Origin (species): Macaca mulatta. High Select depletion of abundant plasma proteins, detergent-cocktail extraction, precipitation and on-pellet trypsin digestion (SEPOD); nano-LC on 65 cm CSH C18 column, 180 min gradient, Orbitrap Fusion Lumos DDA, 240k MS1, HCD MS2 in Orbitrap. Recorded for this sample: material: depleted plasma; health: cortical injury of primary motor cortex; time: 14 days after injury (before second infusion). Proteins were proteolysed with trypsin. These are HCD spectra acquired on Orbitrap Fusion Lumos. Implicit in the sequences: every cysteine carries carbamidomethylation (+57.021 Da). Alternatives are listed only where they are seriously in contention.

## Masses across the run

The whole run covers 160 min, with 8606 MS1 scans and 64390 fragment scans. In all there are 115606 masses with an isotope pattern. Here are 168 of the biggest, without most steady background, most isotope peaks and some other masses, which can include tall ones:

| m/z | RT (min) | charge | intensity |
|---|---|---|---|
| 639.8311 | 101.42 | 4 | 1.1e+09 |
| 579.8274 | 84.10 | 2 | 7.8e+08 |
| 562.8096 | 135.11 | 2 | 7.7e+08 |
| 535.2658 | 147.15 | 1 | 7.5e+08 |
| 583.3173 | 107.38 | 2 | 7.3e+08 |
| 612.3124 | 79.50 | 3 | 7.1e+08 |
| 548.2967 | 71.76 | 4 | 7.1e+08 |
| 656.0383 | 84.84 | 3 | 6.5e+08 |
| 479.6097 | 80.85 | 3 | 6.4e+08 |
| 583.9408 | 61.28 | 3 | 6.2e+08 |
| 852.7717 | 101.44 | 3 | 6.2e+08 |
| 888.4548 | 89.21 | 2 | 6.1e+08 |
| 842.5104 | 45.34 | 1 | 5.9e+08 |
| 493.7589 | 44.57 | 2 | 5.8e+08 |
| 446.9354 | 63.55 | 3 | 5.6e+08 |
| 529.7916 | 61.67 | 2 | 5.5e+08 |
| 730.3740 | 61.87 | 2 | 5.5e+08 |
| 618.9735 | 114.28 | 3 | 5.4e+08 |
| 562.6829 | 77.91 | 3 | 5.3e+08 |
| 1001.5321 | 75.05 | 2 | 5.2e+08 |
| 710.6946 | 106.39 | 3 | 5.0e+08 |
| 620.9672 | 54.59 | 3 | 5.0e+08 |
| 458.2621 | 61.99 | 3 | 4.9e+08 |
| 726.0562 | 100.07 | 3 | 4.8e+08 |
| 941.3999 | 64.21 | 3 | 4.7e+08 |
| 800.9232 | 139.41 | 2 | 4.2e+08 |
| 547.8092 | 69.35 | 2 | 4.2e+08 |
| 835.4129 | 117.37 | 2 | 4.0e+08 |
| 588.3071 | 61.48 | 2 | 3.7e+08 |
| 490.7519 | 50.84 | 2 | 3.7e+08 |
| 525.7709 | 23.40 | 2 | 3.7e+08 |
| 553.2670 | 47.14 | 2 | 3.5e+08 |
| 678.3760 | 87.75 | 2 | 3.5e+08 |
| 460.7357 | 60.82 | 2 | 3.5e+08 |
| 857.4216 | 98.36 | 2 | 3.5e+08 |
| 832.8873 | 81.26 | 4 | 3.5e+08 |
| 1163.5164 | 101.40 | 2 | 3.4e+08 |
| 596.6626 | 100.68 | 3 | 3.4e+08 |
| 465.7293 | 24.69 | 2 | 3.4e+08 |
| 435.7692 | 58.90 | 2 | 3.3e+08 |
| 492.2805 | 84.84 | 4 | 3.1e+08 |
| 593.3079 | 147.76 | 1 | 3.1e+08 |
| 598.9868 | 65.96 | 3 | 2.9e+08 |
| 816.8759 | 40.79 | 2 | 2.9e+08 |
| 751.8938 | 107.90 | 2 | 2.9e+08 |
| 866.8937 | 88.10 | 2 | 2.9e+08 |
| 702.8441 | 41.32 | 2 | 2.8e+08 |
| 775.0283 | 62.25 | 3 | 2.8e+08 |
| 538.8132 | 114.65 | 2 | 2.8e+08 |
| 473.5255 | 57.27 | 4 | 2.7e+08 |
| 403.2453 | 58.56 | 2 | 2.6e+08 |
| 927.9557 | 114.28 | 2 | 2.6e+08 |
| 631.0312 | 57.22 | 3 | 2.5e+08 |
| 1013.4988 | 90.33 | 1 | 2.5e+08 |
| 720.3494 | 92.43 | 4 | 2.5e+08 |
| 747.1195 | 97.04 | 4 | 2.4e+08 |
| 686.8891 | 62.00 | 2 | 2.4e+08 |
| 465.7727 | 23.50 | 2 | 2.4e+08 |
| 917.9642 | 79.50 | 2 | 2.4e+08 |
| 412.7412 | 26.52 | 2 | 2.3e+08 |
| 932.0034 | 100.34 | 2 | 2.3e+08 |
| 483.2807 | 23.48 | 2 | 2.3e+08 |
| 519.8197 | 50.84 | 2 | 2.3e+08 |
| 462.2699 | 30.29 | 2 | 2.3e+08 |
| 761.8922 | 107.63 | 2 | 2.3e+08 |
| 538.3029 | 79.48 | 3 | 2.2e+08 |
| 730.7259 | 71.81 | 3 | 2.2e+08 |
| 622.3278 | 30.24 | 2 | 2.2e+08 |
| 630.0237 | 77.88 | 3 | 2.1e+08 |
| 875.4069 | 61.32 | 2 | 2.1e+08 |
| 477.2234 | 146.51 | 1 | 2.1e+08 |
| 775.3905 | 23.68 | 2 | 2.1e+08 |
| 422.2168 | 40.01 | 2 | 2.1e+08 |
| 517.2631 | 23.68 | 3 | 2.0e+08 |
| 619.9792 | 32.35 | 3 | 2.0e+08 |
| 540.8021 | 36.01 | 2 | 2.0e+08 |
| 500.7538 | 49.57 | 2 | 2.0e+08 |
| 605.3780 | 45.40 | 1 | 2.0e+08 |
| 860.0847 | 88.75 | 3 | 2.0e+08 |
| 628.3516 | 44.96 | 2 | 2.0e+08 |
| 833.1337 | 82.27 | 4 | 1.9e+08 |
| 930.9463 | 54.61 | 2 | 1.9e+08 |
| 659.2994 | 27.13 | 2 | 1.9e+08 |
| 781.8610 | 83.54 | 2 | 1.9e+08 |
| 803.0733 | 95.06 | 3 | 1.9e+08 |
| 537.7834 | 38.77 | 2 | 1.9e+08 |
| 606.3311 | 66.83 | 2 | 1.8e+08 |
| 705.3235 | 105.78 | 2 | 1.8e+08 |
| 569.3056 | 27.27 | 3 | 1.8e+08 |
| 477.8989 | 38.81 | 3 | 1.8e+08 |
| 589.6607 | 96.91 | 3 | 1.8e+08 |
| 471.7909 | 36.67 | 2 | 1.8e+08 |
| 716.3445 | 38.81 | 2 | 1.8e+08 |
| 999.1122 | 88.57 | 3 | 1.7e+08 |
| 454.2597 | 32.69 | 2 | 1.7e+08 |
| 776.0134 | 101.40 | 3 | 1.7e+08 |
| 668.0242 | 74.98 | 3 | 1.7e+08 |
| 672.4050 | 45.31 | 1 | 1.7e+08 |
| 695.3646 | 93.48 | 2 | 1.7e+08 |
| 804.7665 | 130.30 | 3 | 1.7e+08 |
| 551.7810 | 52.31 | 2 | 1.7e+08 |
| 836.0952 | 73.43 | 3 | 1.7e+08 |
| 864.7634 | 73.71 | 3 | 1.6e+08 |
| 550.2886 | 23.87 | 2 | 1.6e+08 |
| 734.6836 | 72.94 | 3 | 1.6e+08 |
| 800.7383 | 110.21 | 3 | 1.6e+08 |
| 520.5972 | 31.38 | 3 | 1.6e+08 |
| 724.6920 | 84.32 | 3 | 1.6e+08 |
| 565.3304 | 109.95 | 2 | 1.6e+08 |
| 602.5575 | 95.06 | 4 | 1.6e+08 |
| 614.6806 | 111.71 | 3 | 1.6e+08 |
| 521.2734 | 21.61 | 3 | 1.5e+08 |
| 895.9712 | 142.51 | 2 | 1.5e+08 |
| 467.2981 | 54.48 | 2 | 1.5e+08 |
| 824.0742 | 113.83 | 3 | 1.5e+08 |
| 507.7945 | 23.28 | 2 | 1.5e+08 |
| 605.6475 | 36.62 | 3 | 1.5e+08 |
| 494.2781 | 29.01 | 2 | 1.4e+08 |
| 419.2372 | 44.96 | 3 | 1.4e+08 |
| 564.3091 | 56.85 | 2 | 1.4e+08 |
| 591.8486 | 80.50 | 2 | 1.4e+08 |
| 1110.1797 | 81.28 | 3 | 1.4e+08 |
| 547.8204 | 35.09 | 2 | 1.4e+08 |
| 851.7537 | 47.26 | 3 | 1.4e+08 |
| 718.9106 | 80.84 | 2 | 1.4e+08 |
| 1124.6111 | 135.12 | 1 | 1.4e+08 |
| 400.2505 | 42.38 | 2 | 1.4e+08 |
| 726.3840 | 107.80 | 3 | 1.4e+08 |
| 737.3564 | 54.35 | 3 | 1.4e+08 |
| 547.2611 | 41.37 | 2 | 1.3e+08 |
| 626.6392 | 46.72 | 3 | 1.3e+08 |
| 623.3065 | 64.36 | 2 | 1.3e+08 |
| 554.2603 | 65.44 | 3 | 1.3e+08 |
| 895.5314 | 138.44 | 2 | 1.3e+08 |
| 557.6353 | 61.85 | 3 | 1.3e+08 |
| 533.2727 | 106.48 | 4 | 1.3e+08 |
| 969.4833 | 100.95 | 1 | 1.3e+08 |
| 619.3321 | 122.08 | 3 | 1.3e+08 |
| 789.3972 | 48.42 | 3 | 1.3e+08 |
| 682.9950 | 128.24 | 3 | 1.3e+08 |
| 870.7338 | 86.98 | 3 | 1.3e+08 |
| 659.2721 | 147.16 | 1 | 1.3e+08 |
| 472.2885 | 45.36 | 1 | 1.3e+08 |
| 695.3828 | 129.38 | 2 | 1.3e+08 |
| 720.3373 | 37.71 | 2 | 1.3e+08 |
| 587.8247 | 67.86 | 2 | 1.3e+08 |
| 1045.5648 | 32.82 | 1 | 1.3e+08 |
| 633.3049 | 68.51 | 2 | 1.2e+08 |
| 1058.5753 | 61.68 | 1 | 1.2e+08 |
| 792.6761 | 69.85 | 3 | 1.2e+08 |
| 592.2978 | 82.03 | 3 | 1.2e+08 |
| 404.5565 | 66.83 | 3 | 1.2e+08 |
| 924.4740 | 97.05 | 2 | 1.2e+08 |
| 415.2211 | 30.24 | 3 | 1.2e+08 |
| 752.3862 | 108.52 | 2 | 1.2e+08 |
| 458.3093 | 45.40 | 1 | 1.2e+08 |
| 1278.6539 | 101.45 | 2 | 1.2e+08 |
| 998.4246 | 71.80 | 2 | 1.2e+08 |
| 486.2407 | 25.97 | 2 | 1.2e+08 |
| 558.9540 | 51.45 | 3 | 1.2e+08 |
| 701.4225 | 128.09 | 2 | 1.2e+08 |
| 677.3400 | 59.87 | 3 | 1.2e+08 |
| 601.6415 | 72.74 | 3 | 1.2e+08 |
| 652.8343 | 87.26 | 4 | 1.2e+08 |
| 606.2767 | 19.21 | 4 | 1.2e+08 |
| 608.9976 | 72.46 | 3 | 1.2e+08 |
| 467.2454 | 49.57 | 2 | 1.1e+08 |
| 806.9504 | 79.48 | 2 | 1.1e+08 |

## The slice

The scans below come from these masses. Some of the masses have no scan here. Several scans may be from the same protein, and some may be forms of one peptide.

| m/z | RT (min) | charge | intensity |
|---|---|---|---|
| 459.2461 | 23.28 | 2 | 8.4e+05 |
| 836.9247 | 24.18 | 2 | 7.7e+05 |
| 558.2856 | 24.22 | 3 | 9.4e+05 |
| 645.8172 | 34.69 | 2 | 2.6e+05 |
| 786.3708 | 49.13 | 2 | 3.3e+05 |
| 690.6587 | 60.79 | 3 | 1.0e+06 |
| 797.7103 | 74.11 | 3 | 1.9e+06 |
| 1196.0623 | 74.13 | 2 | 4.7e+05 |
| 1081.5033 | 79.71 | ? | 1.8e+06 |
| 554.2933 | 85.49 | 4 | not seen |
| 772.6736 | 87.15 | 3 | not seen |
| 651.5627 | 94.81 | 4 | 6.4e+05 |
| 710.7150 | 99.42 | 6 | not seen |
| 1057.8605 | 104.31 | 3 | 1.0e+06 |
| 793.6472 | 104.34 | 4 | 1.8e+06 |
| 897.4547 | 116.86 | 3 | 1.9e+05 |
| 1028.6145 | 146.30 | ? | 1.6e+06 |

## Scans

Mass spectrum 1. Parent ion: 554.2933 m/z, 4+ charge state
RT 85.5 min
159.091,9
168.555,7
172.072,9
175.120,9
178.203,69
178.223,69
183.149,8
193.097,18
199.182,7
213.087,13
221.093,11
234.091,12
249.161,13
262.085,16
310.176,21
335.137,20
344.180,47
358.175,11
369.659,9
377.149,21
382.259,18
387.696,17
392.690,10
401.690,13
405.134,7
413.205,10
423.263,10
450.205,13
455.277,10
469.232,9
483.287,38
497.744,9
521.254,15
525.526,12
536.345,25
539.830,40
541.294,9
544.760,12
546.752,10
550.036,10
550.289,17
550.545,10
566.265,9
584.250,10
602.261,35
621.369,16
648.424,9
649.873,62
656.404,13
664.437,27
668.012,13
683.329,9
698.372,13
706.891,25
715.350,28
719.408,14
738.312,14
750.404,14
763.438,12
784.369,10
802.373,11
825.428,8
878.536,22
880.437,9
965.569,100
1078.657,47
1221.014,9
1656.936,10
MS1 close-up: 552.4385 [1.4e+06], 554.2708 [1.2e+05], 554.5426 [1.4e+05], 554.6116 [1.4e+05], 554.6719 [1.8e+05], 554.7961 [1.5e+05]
What each peak is: 310.176 is y2+ +YK; 423.263 is y3+ +L; 536.345 is y4+ +L; 664.437 is y5+ +K; 382.259 is y6++ +V; 878.536 is y7+ +D; 965.569 is y8+ +S; 483.287 is y8++; 1078.657 is y9+ +I; 539.830 is y9++; 621.369 is y10++ +Y; 649.873 is y11++ +G; 706.891 is y12++ +N; 750.404 is y13++ +S; 262.085 is b2+ +CT; 602.261 is b5+ +KPD; 715.350 is b6+ +L; 358.175 is b6++; 802.373 is b7+ +S; 401.690 is b7++; 698.372 is y12-NH3++; 584.250 is b5-H2O+; 784.369 is b7-H2O+; 392.690 is b7-H2O++; 450.205 is b8-NH3++; 234.091 is a2+; 550.036 is prec-NH3++++; 172.072 is internal NG; 193.097 is internal GY-CO; 213.087 is internal PD; 221.093 is internal GY; 335.137 is internal NGY; 413.205 is internal PDLS; 550.289 is prec-NH3++++ iso1; 550.545 is prec-NH3++++ iso2
First choice: CTKPDLSNGYISDVKLLYK (99%)

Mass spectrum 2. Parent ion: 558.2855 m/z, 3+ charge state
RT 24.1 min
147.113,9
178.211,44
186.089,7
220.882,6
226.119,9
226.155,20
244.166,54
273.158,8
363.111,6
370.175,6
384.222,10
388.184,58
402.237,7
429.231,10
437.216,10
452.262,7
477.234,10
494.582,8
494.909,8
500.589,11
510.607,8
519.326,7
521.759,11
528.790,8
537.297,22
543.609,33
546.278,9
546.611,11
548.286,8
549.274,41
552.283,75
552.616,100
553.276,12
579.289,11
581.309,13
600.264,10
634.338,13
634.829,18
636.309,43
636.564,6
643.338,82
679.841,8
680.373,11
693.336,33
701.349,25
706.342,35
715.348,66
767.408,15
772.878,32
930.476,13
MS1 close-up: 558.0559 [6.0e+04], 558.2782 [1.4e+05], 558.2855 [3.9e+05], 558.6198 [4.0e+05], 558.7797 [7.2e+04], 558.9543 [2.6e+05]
What each peak is: 147.113 is y1+ +K; 244.166 is y2+ +P; 402.237 is y4+ +GT; 537.297 is y9++; 643.338 is y11++ +PD; 273.158 is b3+ +SGK; 388.184 is b4+ +D; 600.264 is b6+ +PD; 636.309 is b11++; 715.348 is b13++ +GT; 226.155 is y2-H2O+; 384.222 is y4-H2O+; 528.790 is y9-NH3++; 634.338 is y11-H2O++; 634.829 is y11-NH3++; 370.175 is b4-H2O+; 521.759 is b9-NH3++; 706.342 is b13-H2O++; 552.283 is prec-H2O+++; 552.616 is prec-NH3+++
First choice: SGKDPDRFRPDGTPK (90%)
Looks chimeric with: QGYSVEAHPK, 2+, precursor 558.28. Ions: 186.089 is b2+; 452.262 is y4+; 581.309 is y5+; 680.373 is y6+; 767.408 is y7+; 930.476 is y8+

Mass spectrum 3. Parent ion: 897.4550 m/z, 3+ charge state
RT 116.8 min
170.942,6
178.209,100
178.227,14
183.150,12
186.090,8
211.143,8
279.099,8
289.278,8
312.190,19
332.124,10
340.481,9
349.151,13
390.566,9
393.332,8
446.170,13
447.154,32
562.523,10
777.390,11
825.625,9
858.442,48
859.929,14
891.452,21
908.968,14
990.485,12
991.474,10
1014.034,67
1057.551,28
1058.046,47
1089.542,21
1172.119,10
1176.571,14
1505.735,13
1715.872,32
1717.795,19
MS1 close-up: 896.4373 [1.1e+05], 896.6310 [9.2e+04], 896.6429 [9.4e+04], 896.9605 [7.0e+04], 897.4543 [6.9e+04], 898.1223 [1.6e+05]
What each peak is: 990.485 is y8+; 1089.542 is y9+ +V; 1176.571 is y10+ +S; 1505.735 is y13+ +SEL; 1715.872 is y15+ +PL; 858.442 is y15++; 908.968 is y16++ +T; 1014.034 is y18++ +PL; 1057.551 is y19++ +S; 186.090 is b2+ +QG; 349.151 is b3+ +Y; 332.124 is b3-NH3+; 446.170 is b4-H2O+; 447.154 is b4-NH3+; 891.452 is prec-H2O+++; 183.150 is internal PL-CO; 211.143 is internal PL; 279.099 is internal YD; 312.190 is internal PLT; 1058.046 is y19++ iso1
First choice: QGYDLSPLTPLSELSVQCNRGEVK (90%)

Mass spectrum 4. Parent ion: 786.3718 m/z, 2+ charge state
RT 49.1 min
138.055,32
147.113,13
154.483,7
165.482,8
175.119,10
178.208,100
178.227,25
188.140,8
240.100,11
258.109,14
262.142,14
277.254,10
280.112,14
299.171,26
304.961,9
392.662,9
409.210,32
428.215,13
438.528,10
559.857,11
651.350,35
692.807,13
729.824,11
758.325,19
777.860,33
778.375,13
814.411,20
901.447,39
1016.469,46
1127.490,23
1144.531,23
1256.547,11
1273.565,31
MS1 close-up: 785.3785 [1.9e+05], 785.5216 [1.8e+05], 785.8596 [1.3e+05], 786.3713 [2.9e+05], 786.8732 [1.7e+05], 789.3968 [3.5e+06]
What each peak is: 147.113 is y1+ +K; 262.142 is y2+ +D; 409.210 is y3+ +F; 651.350 is y6+ +GGK; 814.411 is y7+ +Y; 901.447 is y8+ +S; 1016.469 is y9+ +D; 1144.531 is y10+ +Q; 1273.565 is y11+ +E; 729.824 is y13++ +GQ; 299.171 is b3+ +LGQ; 428.215 is b4+ +E; 758.325 is b7+ +QDS; 1127.490 is y10-NH3+; 1256.547 is y11-NH3+; 692.807 is y12-NH3++; 777.860 is prec-NH3++; 240.100 is internal QE-H2O; 258.109 is internal QE
First choice: LGQEQDSYGGKFDK (99%)

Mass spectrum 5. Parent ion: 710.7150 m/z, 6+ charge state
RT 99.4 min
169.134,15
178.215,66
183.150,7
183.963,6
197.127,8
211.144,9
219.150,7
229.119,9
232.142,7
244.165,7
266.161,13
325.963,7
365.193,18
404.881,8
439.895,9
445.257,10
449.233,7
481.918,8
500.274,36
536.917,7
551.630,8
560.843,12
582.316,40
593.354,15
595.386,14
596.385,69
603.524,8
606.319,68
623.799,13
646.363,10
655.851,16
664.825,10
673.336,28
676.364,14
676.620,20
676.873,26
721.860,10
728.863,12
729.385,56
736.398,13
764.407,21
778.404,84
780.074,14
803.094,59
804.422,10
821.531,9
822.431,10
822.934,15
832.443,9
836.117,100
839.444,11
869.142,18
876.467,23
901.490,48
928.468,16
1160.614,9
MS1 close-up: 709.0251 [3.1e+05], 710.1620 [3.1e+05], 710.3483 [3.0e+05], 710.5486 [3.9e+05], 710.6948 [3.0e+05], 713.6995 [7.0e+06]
What each peak is: nothing assigned
First choice: unidentified

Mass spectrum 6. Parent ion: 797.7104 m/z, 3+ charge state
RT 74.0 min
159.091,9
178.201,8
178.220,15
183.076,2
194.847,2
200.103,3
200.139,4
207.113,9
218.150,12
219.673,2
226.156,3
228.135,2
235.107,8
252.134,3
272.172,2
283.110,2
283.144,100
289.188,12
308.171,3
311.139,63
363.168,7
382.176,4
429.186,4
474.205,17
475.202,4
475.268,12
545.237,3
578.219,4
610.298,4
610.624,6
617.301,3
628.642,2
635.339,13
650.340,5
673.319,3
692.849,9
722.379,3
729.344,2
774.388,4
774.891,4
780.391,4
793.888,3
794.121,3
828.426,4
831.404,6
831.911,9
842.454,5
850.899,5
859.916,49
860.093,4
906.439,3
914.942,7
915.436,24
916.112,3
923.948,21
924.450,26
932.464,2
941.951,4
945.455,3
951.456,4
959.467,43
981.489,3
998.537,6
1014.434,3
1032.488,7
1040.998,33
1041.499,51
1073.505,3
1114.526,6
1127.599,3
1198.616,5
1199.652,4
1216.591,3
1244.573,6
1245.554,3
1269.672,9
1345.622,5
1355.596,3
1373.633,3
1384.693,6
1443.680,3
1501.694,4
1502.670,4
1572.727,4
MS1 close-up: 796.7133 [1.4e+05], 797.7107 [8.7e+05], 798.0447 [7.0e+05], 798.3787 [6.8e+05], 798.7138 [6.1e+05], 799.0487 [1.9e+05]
What each peak is: 218.150 is y2+ +AK; 289.188 is y3+ +A; 475.268 is y4+ +W; 842.454 is y9+; 1127.599 is y11+ +ER; 1269.672 is y13+ +AA; 635.339 is y13++; 1384.693 is y14+ +D; 692.849 is y14++; 774.388 is y15++ +Y; 831.404 is y16++ +N; 859.916 is y17++ +G; 923.948 is y18++ +Q; 959.467 is y19++ +A; 1040.998 is y20++ +Y; 1114.526 is y21++ +F; 311.139 is b2+ +YF; 474.205 is b3+ +Y; 545.237 is b4+ +A; 200.139 is y2-H2O+; 850.899 is y17-H2O++; 914.942 is y18-H2O++; 915.436 is y18-NH3++; 1032.488 is y20-NH3++; 283.144 is a2+; 200.103 is internal AQ; 207.113 is internal YA-CO; 235.107 is internal YA; 363.168 is internal YAQ; 382.176 is internal FYA; 159.091 is immonium W; 774.891 is y15++ iso1; 831.911 is y16++ iso1; 924.450 is y18++ iso1; 1041.499 is y20++ iso1
First choice: YFYAQGNYDAAERGPGGVWAAK (99%)

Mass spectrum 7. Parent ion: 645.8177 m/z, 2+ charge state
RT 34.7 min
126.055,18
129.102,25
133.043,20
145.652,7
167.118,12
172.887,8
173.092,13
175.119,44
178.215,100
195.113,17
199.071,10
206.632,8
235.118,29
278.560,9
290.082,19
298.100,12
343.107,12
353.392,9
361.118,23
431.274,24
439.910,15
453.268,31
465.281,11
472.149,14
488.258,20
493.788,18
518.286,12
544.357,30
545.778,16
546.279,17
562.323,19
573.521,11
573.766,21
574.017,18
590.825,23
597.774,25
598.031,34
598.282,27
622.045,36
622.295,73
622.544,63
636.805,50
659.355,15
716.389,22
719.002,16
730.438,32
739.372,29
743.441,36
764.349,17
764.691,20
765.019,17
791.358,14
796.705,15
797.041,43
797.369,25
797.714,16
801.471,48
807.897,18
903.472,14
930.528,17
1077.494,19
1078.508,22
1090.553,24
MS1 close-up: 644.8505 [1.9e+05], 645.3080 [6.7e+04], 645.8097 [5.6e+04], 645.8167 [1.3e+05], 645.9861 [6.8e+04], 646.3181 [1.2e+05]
What each peak is: 175.119 is y1+ +R; 431.274 is y3+ +QK; 544.357 is y4+ +L; 730.438 is y5+ +W; 801.471 is y6+ +A; 930.528 is y7+ +E; 1090.553 is y8+ +C; 545.778 is y8++; 361.118 is b3+ +EAC; 343.107 is b3-H2O+; 472.149 is b4-H2O+; 173.092 is a2+; 636.805 is prec-H2O++; 133.043 is immonium C(cam); 546.279 is y8++ iso1
First choice: EACEAWLQKR (99%)

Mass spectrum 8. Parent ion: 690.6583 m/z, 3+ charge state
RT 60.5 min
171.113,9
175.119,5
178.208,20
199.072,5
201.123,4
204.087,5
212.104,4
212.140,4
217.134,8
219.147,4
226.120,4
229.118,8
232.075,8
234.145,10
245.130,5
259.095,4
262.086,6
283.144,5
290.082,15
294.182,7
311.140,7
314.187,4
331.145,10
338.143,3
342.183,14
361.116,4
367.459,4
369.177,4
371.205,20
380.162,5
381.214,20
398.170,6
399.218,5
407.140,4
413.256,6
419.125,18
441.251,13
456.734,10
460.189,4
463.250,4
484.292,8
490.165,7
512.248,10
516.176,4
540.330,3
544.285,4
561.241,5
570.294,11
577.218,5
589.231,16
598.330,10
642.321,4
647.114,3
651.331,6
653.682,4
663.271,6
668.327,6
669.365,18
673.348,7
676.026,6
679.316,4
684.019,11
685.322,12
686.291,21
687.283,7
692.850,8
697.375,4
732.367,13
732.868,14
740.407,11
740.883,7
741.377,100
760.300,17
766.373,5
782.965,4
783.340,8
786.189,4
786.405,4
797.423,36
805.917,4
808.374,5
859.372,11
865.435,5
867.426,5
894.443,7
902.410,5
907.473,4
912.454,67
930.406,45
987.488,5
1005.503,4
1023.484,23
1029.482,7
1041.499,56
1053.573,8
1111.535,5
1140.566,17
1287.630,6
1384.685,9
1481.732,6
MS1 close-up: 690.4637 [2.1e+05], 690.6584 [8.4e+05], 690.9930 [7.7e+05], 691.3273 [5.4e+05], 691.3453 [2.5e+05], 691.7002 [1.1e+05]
What each peak is: 234.145 is y2+ +SK; 371.205 is y3+ +H; 484.292 is y4+ +L; 598.330 is y5+ +N; 669.365 is y6+ +A; 740.407 is y7+ +A; 797.423 is y8+ +G; 399.218 is y8++; 912.454 is y9+ +N[Deamidated]; 456.734 is y9++; 1041.499 is y10+ +E; 1140.566 is y11+ +V; 1287.630 is y12+ +F; 1384.685 is y13+ +P; 692.850 is y13++; 1481.732 is y14+ +P; 741.377 is y14++; 171.113 is b2+ +VA; 331.145 is b3+ +C; 460.189 is b4+ +E; 589.231 is b5+ +E; 686.291 is b6+ +P; 783.340 is b7+ +P; 930.406 is b8+ +F; 1029.482 is b9+ +V; 894.443 is y9-H2O+; 1023.484 is y10-H2O+; 512.248 is y10-H2O++; 732.367 is y14-H2O++; 732.868 is y14-NH3++; 902.410 is a8+; 201.123 is internal VE-CO; 217.134 is internal PF-CO; 229.118 is internal VE; 232.075 is internal AC; 245.130 is internal PF; 259.095 is internal EE; 262.086 is internal CE-CO; 290.082 is internal CE; 342.183 is internal PPF; 361.116 is internal ACE; 419.125 is internal CEE; 441.251 is internal PPFV; 490.165 is internal ACEE; 516.176 is internal CEEP; 570.294 is internal PPFVE; 685.322 is internal PPFVEN[Deamidated]
First choice: VACEEPPFVEN[Deamidated]GAANLHSK (99%)

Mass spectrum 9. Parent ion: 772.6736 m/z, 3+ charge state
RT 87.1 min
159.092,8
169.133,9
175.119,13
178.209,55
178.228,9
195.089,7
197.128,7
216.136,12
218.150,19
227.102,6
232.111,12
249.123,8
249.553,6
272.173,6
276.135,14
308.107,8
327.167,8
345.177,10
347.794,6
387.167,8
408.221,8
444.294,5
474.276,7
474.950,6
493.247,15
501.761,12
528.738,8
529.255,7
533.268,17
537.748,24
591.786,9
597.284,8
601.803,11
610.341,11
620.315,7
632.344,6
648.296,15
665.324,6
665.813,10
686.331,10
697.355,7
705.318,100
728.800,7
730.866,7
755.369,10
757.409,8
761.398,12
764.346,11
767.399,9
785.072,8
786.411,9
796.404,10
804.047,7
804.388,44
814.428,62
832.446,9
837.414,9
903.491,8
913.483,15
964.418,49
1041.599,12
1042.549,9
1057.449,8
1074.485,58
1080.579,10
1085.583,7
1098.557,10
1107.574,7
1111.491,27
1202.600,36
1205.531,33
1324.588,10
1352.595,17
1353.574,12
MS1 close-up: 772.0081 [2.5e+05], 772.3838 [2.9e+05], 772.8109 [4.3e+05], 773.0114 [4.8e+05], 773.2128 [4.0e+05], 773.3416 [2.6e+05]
What each peak is: 175.119 is y1+ +R; 533.268 is y4+ +ETQ; 648.296 is y5+ +D; 705.318 is y6+ +G; 804.388 is y7+ +V; 964.418 is y8+ +C; 1111.491 is y9+ +F; 610.341 is b5+; 757.409 is b6+ +F; 1074.485 is b9+ +SDD; 537.748 is b9++; 1205.531 is b10+ +M; 1352.595 is b11+ +F; 493.247 is b4-H2O+; 1057.449 is b9-NH3+; 528.738 is b9-H2O++; 227.102 is internal PE; 308.107 is internal FC
First choice: QRPEVFSDDMFCVGDETQR (99%)

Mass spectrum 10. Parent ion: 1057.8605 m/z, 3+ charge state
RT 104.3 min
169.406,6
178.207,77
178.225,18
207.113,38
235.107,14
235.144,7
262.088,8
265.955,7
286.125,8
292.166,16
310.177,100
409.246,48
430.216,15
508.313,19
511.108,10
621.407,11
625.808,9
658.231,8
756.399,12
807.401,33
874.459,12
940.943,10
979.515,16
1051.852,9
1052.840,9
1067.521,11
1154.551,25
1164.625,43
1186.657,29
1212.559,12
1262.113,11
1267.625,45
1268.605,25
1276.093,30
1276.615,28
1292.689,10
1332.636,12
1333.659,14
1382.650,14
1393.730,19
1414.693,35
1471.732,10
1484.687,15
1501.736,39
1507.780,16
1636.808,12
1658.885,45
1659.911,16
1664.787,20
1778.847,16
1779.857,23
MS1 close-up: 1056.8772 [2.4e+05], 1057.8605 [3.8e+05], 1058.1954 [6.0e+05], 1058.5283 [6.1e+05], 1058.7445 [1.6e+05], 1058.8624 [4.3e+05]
What each peak is: 310.177 is y2+ +YK; 409.246 is y3+ +V; 508.313 is y4+ +V; 621.407 is y5+ +L; 979.515 is y8+ +DNE; 1164.625 is y10+ +GK; 1292.689 is y11+ +Q; 1393.730 is y12+ +T; 1507.780 is y13+ +N; 235.107 is b2+ +AY; 807.401 is b7+; 1067.521 is b9+ +PY; 1154.551 is b10+ +S; 1267.625 is b11+ +L; 1414.693 is b12+ +F; 1501.736 is b13+ +S; 1664.787 is b14+ +Y; 1778.847 is b15+ +N; 1276.093 is b22++; 1332.636 is b23++ +L; 292.166 is y2-H2O+; 625.808 is b11-NH3++; 207.113 is a2+; 1636.808 is a14+; 1051.852 is prec-H2O+++; 1779.857 is b15+ iso1
First choice: AYTDLSRPYSLFSYNTQGKDNELVVYK (99%)

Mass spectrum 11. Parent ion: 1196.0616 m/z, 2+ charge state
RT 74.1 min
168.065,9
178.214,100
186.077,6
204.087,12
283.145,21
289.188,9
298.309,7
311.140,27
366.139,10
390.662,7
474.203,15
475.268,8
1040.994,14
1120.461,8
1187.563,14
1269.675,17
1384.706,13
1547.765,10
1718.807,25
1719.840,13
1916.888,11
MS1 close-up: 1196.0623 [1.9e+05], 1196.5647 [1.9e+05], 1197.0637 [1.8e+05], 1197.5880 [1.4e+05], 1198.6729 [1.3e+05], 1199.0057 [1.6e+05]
Same neutral mass as scan 6, in a different charge state and at about the same time. Recurring here: scan 6's b2+, b3+, y3+, y4+, y13+, y14+ and y20++.
What each peak is: 289.188 is y3+ +AAK; 475.268 is y4+ +W; 1269.675 is y13+; 1384.706 is y14+ +D; 1547.765 is y15+ +Y; 1040.994 is y20++; 311.140 is b2+ +YF; 474.203 is b3+ +Y; 283.145 is a2+; 1187.563 is prec-NH3++
First choice: YFYAQGNYDAAERGPGGVWAAK (90%)

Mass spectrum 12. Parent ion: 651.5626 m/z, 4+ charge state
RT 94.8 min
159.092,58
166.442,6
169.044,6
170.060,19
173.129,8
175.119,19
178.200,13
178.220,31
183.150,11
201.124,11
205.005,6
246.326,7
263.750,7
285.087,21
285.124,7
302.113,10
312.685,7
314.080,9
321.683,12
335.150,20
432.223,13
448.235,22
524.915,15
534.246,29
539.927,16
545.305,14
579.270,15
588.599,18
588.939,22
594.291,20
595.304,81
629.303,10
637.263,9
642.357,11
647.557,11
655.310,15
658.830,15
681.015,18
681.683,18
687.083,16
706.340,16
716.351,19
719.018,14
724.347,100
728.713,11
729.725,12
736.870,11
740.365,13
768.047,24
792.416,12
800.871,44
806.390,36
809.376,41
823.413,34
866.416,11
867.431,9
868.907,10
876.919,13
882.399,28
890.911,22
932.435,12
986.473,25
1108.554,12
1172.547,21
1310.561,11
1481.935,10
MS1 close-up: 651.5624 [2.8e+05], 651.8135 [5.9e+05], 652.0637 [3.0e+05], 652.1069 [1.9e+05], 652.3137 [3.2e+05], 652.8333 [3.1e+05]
What each peak is: 175.119 is y1+ +R; 335.150 is y2+ +C; 448.235 is y3+ +I; 595.304 is y4+ +F; 724.347 is y5+ +E; 823.413 is y6+ +V; 986.473 is y7+ +Y; 1172.547 is y9+ +GE; 655.310 is y10++ +H; 719.018 is y17+++; 768.047 is y18+++ +F; 806.390 is y19+++ +D; 302.113 is b2+ +WD; 432.223 is b10+++; 716.351 is b11++ +H; 809.376 is b13++ +GE; 539.927 is b13+++; 890.911 is b14++ +Y; 706.340 is y5-H2O+; 876.919 is y14-NH3++; 800.871 is b13-NH3++; 882.399 is b14-NH3++; 159.092 is immonium W
First choice: WDFDNRPHILHGEYVEFICR (99%)

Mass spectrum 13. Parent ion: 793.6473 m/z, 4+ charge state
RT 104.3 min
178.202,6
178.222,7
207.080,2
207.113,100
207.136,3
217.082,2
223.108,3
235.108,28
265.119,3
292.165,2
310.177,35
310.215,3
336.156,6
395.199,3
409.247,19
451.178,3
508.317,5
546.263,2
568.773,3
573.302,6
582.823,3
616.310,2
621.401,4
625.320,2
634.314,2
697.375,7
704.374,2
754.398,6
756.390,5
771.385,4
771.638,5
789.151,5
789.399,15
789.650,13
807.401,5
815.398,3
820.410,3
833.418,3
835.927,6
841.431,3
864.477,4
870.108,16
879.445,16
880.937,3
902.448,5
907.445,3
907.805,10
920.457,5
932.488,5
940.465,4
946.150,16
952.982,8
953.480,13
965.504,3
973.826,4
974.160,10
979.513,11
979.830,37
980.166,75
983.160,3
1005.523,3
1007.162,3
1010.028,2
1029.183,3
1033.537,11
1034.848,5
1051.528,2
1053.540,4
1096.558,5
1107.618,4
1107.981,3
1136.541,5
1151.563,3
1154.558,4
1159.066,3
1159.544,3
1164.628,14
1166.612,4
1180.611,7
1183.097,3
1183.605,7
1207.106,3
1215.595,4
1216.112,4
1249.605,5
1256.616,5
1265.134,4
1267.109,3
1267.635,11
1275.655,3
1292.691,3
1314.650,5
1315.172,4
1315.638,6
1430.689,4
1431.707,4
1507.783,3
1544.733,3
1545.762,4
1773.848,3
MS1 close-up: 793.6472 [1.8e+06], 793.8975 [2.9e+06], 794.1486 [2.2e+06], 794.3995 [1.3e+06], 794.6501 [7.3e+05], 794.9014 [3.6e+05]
Same neutral mass as scan 10, in a different charge state and at about the same time. The peaks in common include that scan's y2+, y3+, y4+, y5+, y8+, y10+, y11+ and y13+.
What each peak is: 310.177 is y2+ +YK; 409.247 is y3+ +V; 508.317 is y4+ +V; 621.401 is y5+ +L; 864.477 is y7+ +NE; 979.513 is y8+ +D; 1107.618 is y9+ +K; 1164.628 is y10+ +G; 582.823 is y10++; 1292.691 is y11+ +Q; 697.375 is y12++ +T; 1507.783 is y13+ +N; 754.398 is y13++; 835.927 is y14++ +Y; 879.445 is y15++ +S; 952.982 is y16++ +F; 1183.097 is y20++; 870.108 is y22+++ +SR; 907.805 is y23+++ +L; 946.150 is y24+++ +D; 979.830 is y25+++ +T; 235.108 is b2+ +AY; 336.156 is b3+ +T; 451.178 is b4+ +D; 807.401 is b7+ +LSR; 1154.558 is b10+ +PYS; 1267.635 is b11+ +L; 634.314 is b11++; 940.465 is b16++; 1431.707 is b25++; 292.165 is y2-H2O+; 1275.655 is y11-NH3+; 546.263 is b5-H2O+; 395.199 is b7-H2O++; 1136.541 is b10-H2O+; 568.773 is b10-H2O++; 625.320 is b11-H2O++; 1267.109 is b22-H2O++; 207.113 is a2+; 789.151 is prec-H2O++++; 789.399 is prec-NH3++++; 217.082 is internal TD; 265.119 is internal YT; 789.650 is prec-NH3++++ iso1; 953.480 is y16++ iso1; 980.166 is y25+++ iso1; 1183.605 is y20++ iso1
First choice: AYTDLSRPYSLFSYNTQGKDNELVVYK (99%)

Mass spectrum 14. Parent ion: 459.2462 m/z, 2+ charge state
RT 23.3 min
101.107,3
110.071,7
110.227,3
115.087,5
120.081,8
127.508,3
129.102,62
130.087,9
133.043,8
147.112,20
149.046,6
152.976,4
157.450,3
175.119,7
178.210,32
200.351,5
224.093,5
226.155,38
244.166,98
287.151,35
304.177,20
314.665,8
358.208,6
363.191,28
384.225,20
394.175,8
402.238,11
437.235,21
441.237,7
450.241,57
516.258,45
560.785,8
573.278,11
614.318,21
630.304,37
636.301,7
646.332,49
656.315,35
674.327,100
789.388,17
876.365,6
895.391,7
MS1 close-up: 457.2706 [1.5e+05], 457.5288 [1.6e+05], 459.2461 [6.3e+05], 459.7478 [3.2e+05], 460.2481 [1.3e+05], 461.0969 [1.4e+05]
Relative to scan 2, the neutral mass is about 755.36 Da lighter. Recurring here: that scan's y1+, y2+ and y4+.
What each peak is: 147.112 is y1+ +K; 244.166 is y2+ +P; 402.238 is y4+ +GT; 614.318 is y6+ +PD; 304.177 is b2+ +FR; 516.258 is b4+ +PD; 573.278 is b5+ +G; 674.327 is b6+ +T; 129.102 is y1-H2O+; 130.087 is y1-NH3+; 226.155 is y2-H2O+; 384.225 is y4-H2O+; 287.151 is b2-NH3+; 656.315 is b6-H2O+; 646.332 is a6+; 450.241 is prec-H2O++; 101.107 is immonium K; 120.081 is immonium F
First choice: FRPDGTPK (99%)

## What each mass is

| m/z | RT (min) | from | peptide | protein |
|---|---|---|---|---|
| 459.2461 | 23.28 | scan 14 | FRPDGTPK | SAA4 |
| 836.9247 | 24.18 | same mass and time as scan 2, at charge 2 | SGKDPDRFRPDGTPK | SAA4 |
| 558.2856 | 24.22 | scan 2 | SGKDPDRFRPDGTPK | SAA4 |
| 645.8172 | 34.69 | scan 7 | EACEAWLQKR | C1RL |
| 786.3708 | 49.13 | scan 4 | LGQEQDSYGGKFDK | APCS |
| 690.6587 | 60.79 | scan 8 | VACEEPPFVEN[Deamidated]GAANLHSK | F13B |
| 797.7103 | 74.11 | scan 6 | YFYAQGNYDAAERGPGGVWAAK | SAA4 |
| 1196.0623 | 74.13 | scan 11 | YFYAQGNYDAAERGPGGVWAAK | SAA4 |
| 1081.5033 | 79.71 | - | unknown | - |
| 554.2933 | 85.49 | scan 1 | CTKPDLSNGYISDVKLLYK | F13B |
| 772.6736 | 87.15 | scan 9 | QRPEVFSDDMFCVGDETQR | C1RL |
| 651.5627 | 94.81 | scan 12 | WDFDNRPHILHGEYVEFICR | F13B |
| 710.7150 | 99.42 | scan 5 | unknown | - |
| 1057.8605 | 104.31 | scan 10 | AYTDLSRPYSLFSYNTQGKDNELVVYK | APCS |
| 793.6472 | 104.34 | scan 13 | AYTDLSRPYSLFSYNTQGKDNELVVYK | APCS |
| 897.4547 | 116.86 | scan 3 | QGYDLSPLTPLSELSVQCNRGEVK | F13B |
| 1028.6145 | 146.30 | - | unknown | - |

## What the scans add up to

- Scans 1, 3, 8 and 12: 4 peptides of Coagulation factor XIII B chain (F13B, F6XAB8). These scans cover residues 91-109, 334-352, 488-511 and 598-617 of its 661 residues.
- Scans 2, 6, 11 and 14: 3 peptides of Serum amyloid A protein (SAA4, F6V9Q5). These scans cover residues 53-74 and 114-128 of its 130 residues.
- Scans 4, 10 and 13: 2 peptides of Pentraxin family member (APCS, F7H1V9). These scans cover residues 58-84 and 152-165 of its 223 residues.
- Scans 7 and 9: 2 peptides of Complement C1r subcomponent-like protein (C1RL, H9EXP2). These scans cover residues 400-428 of its 487 residues.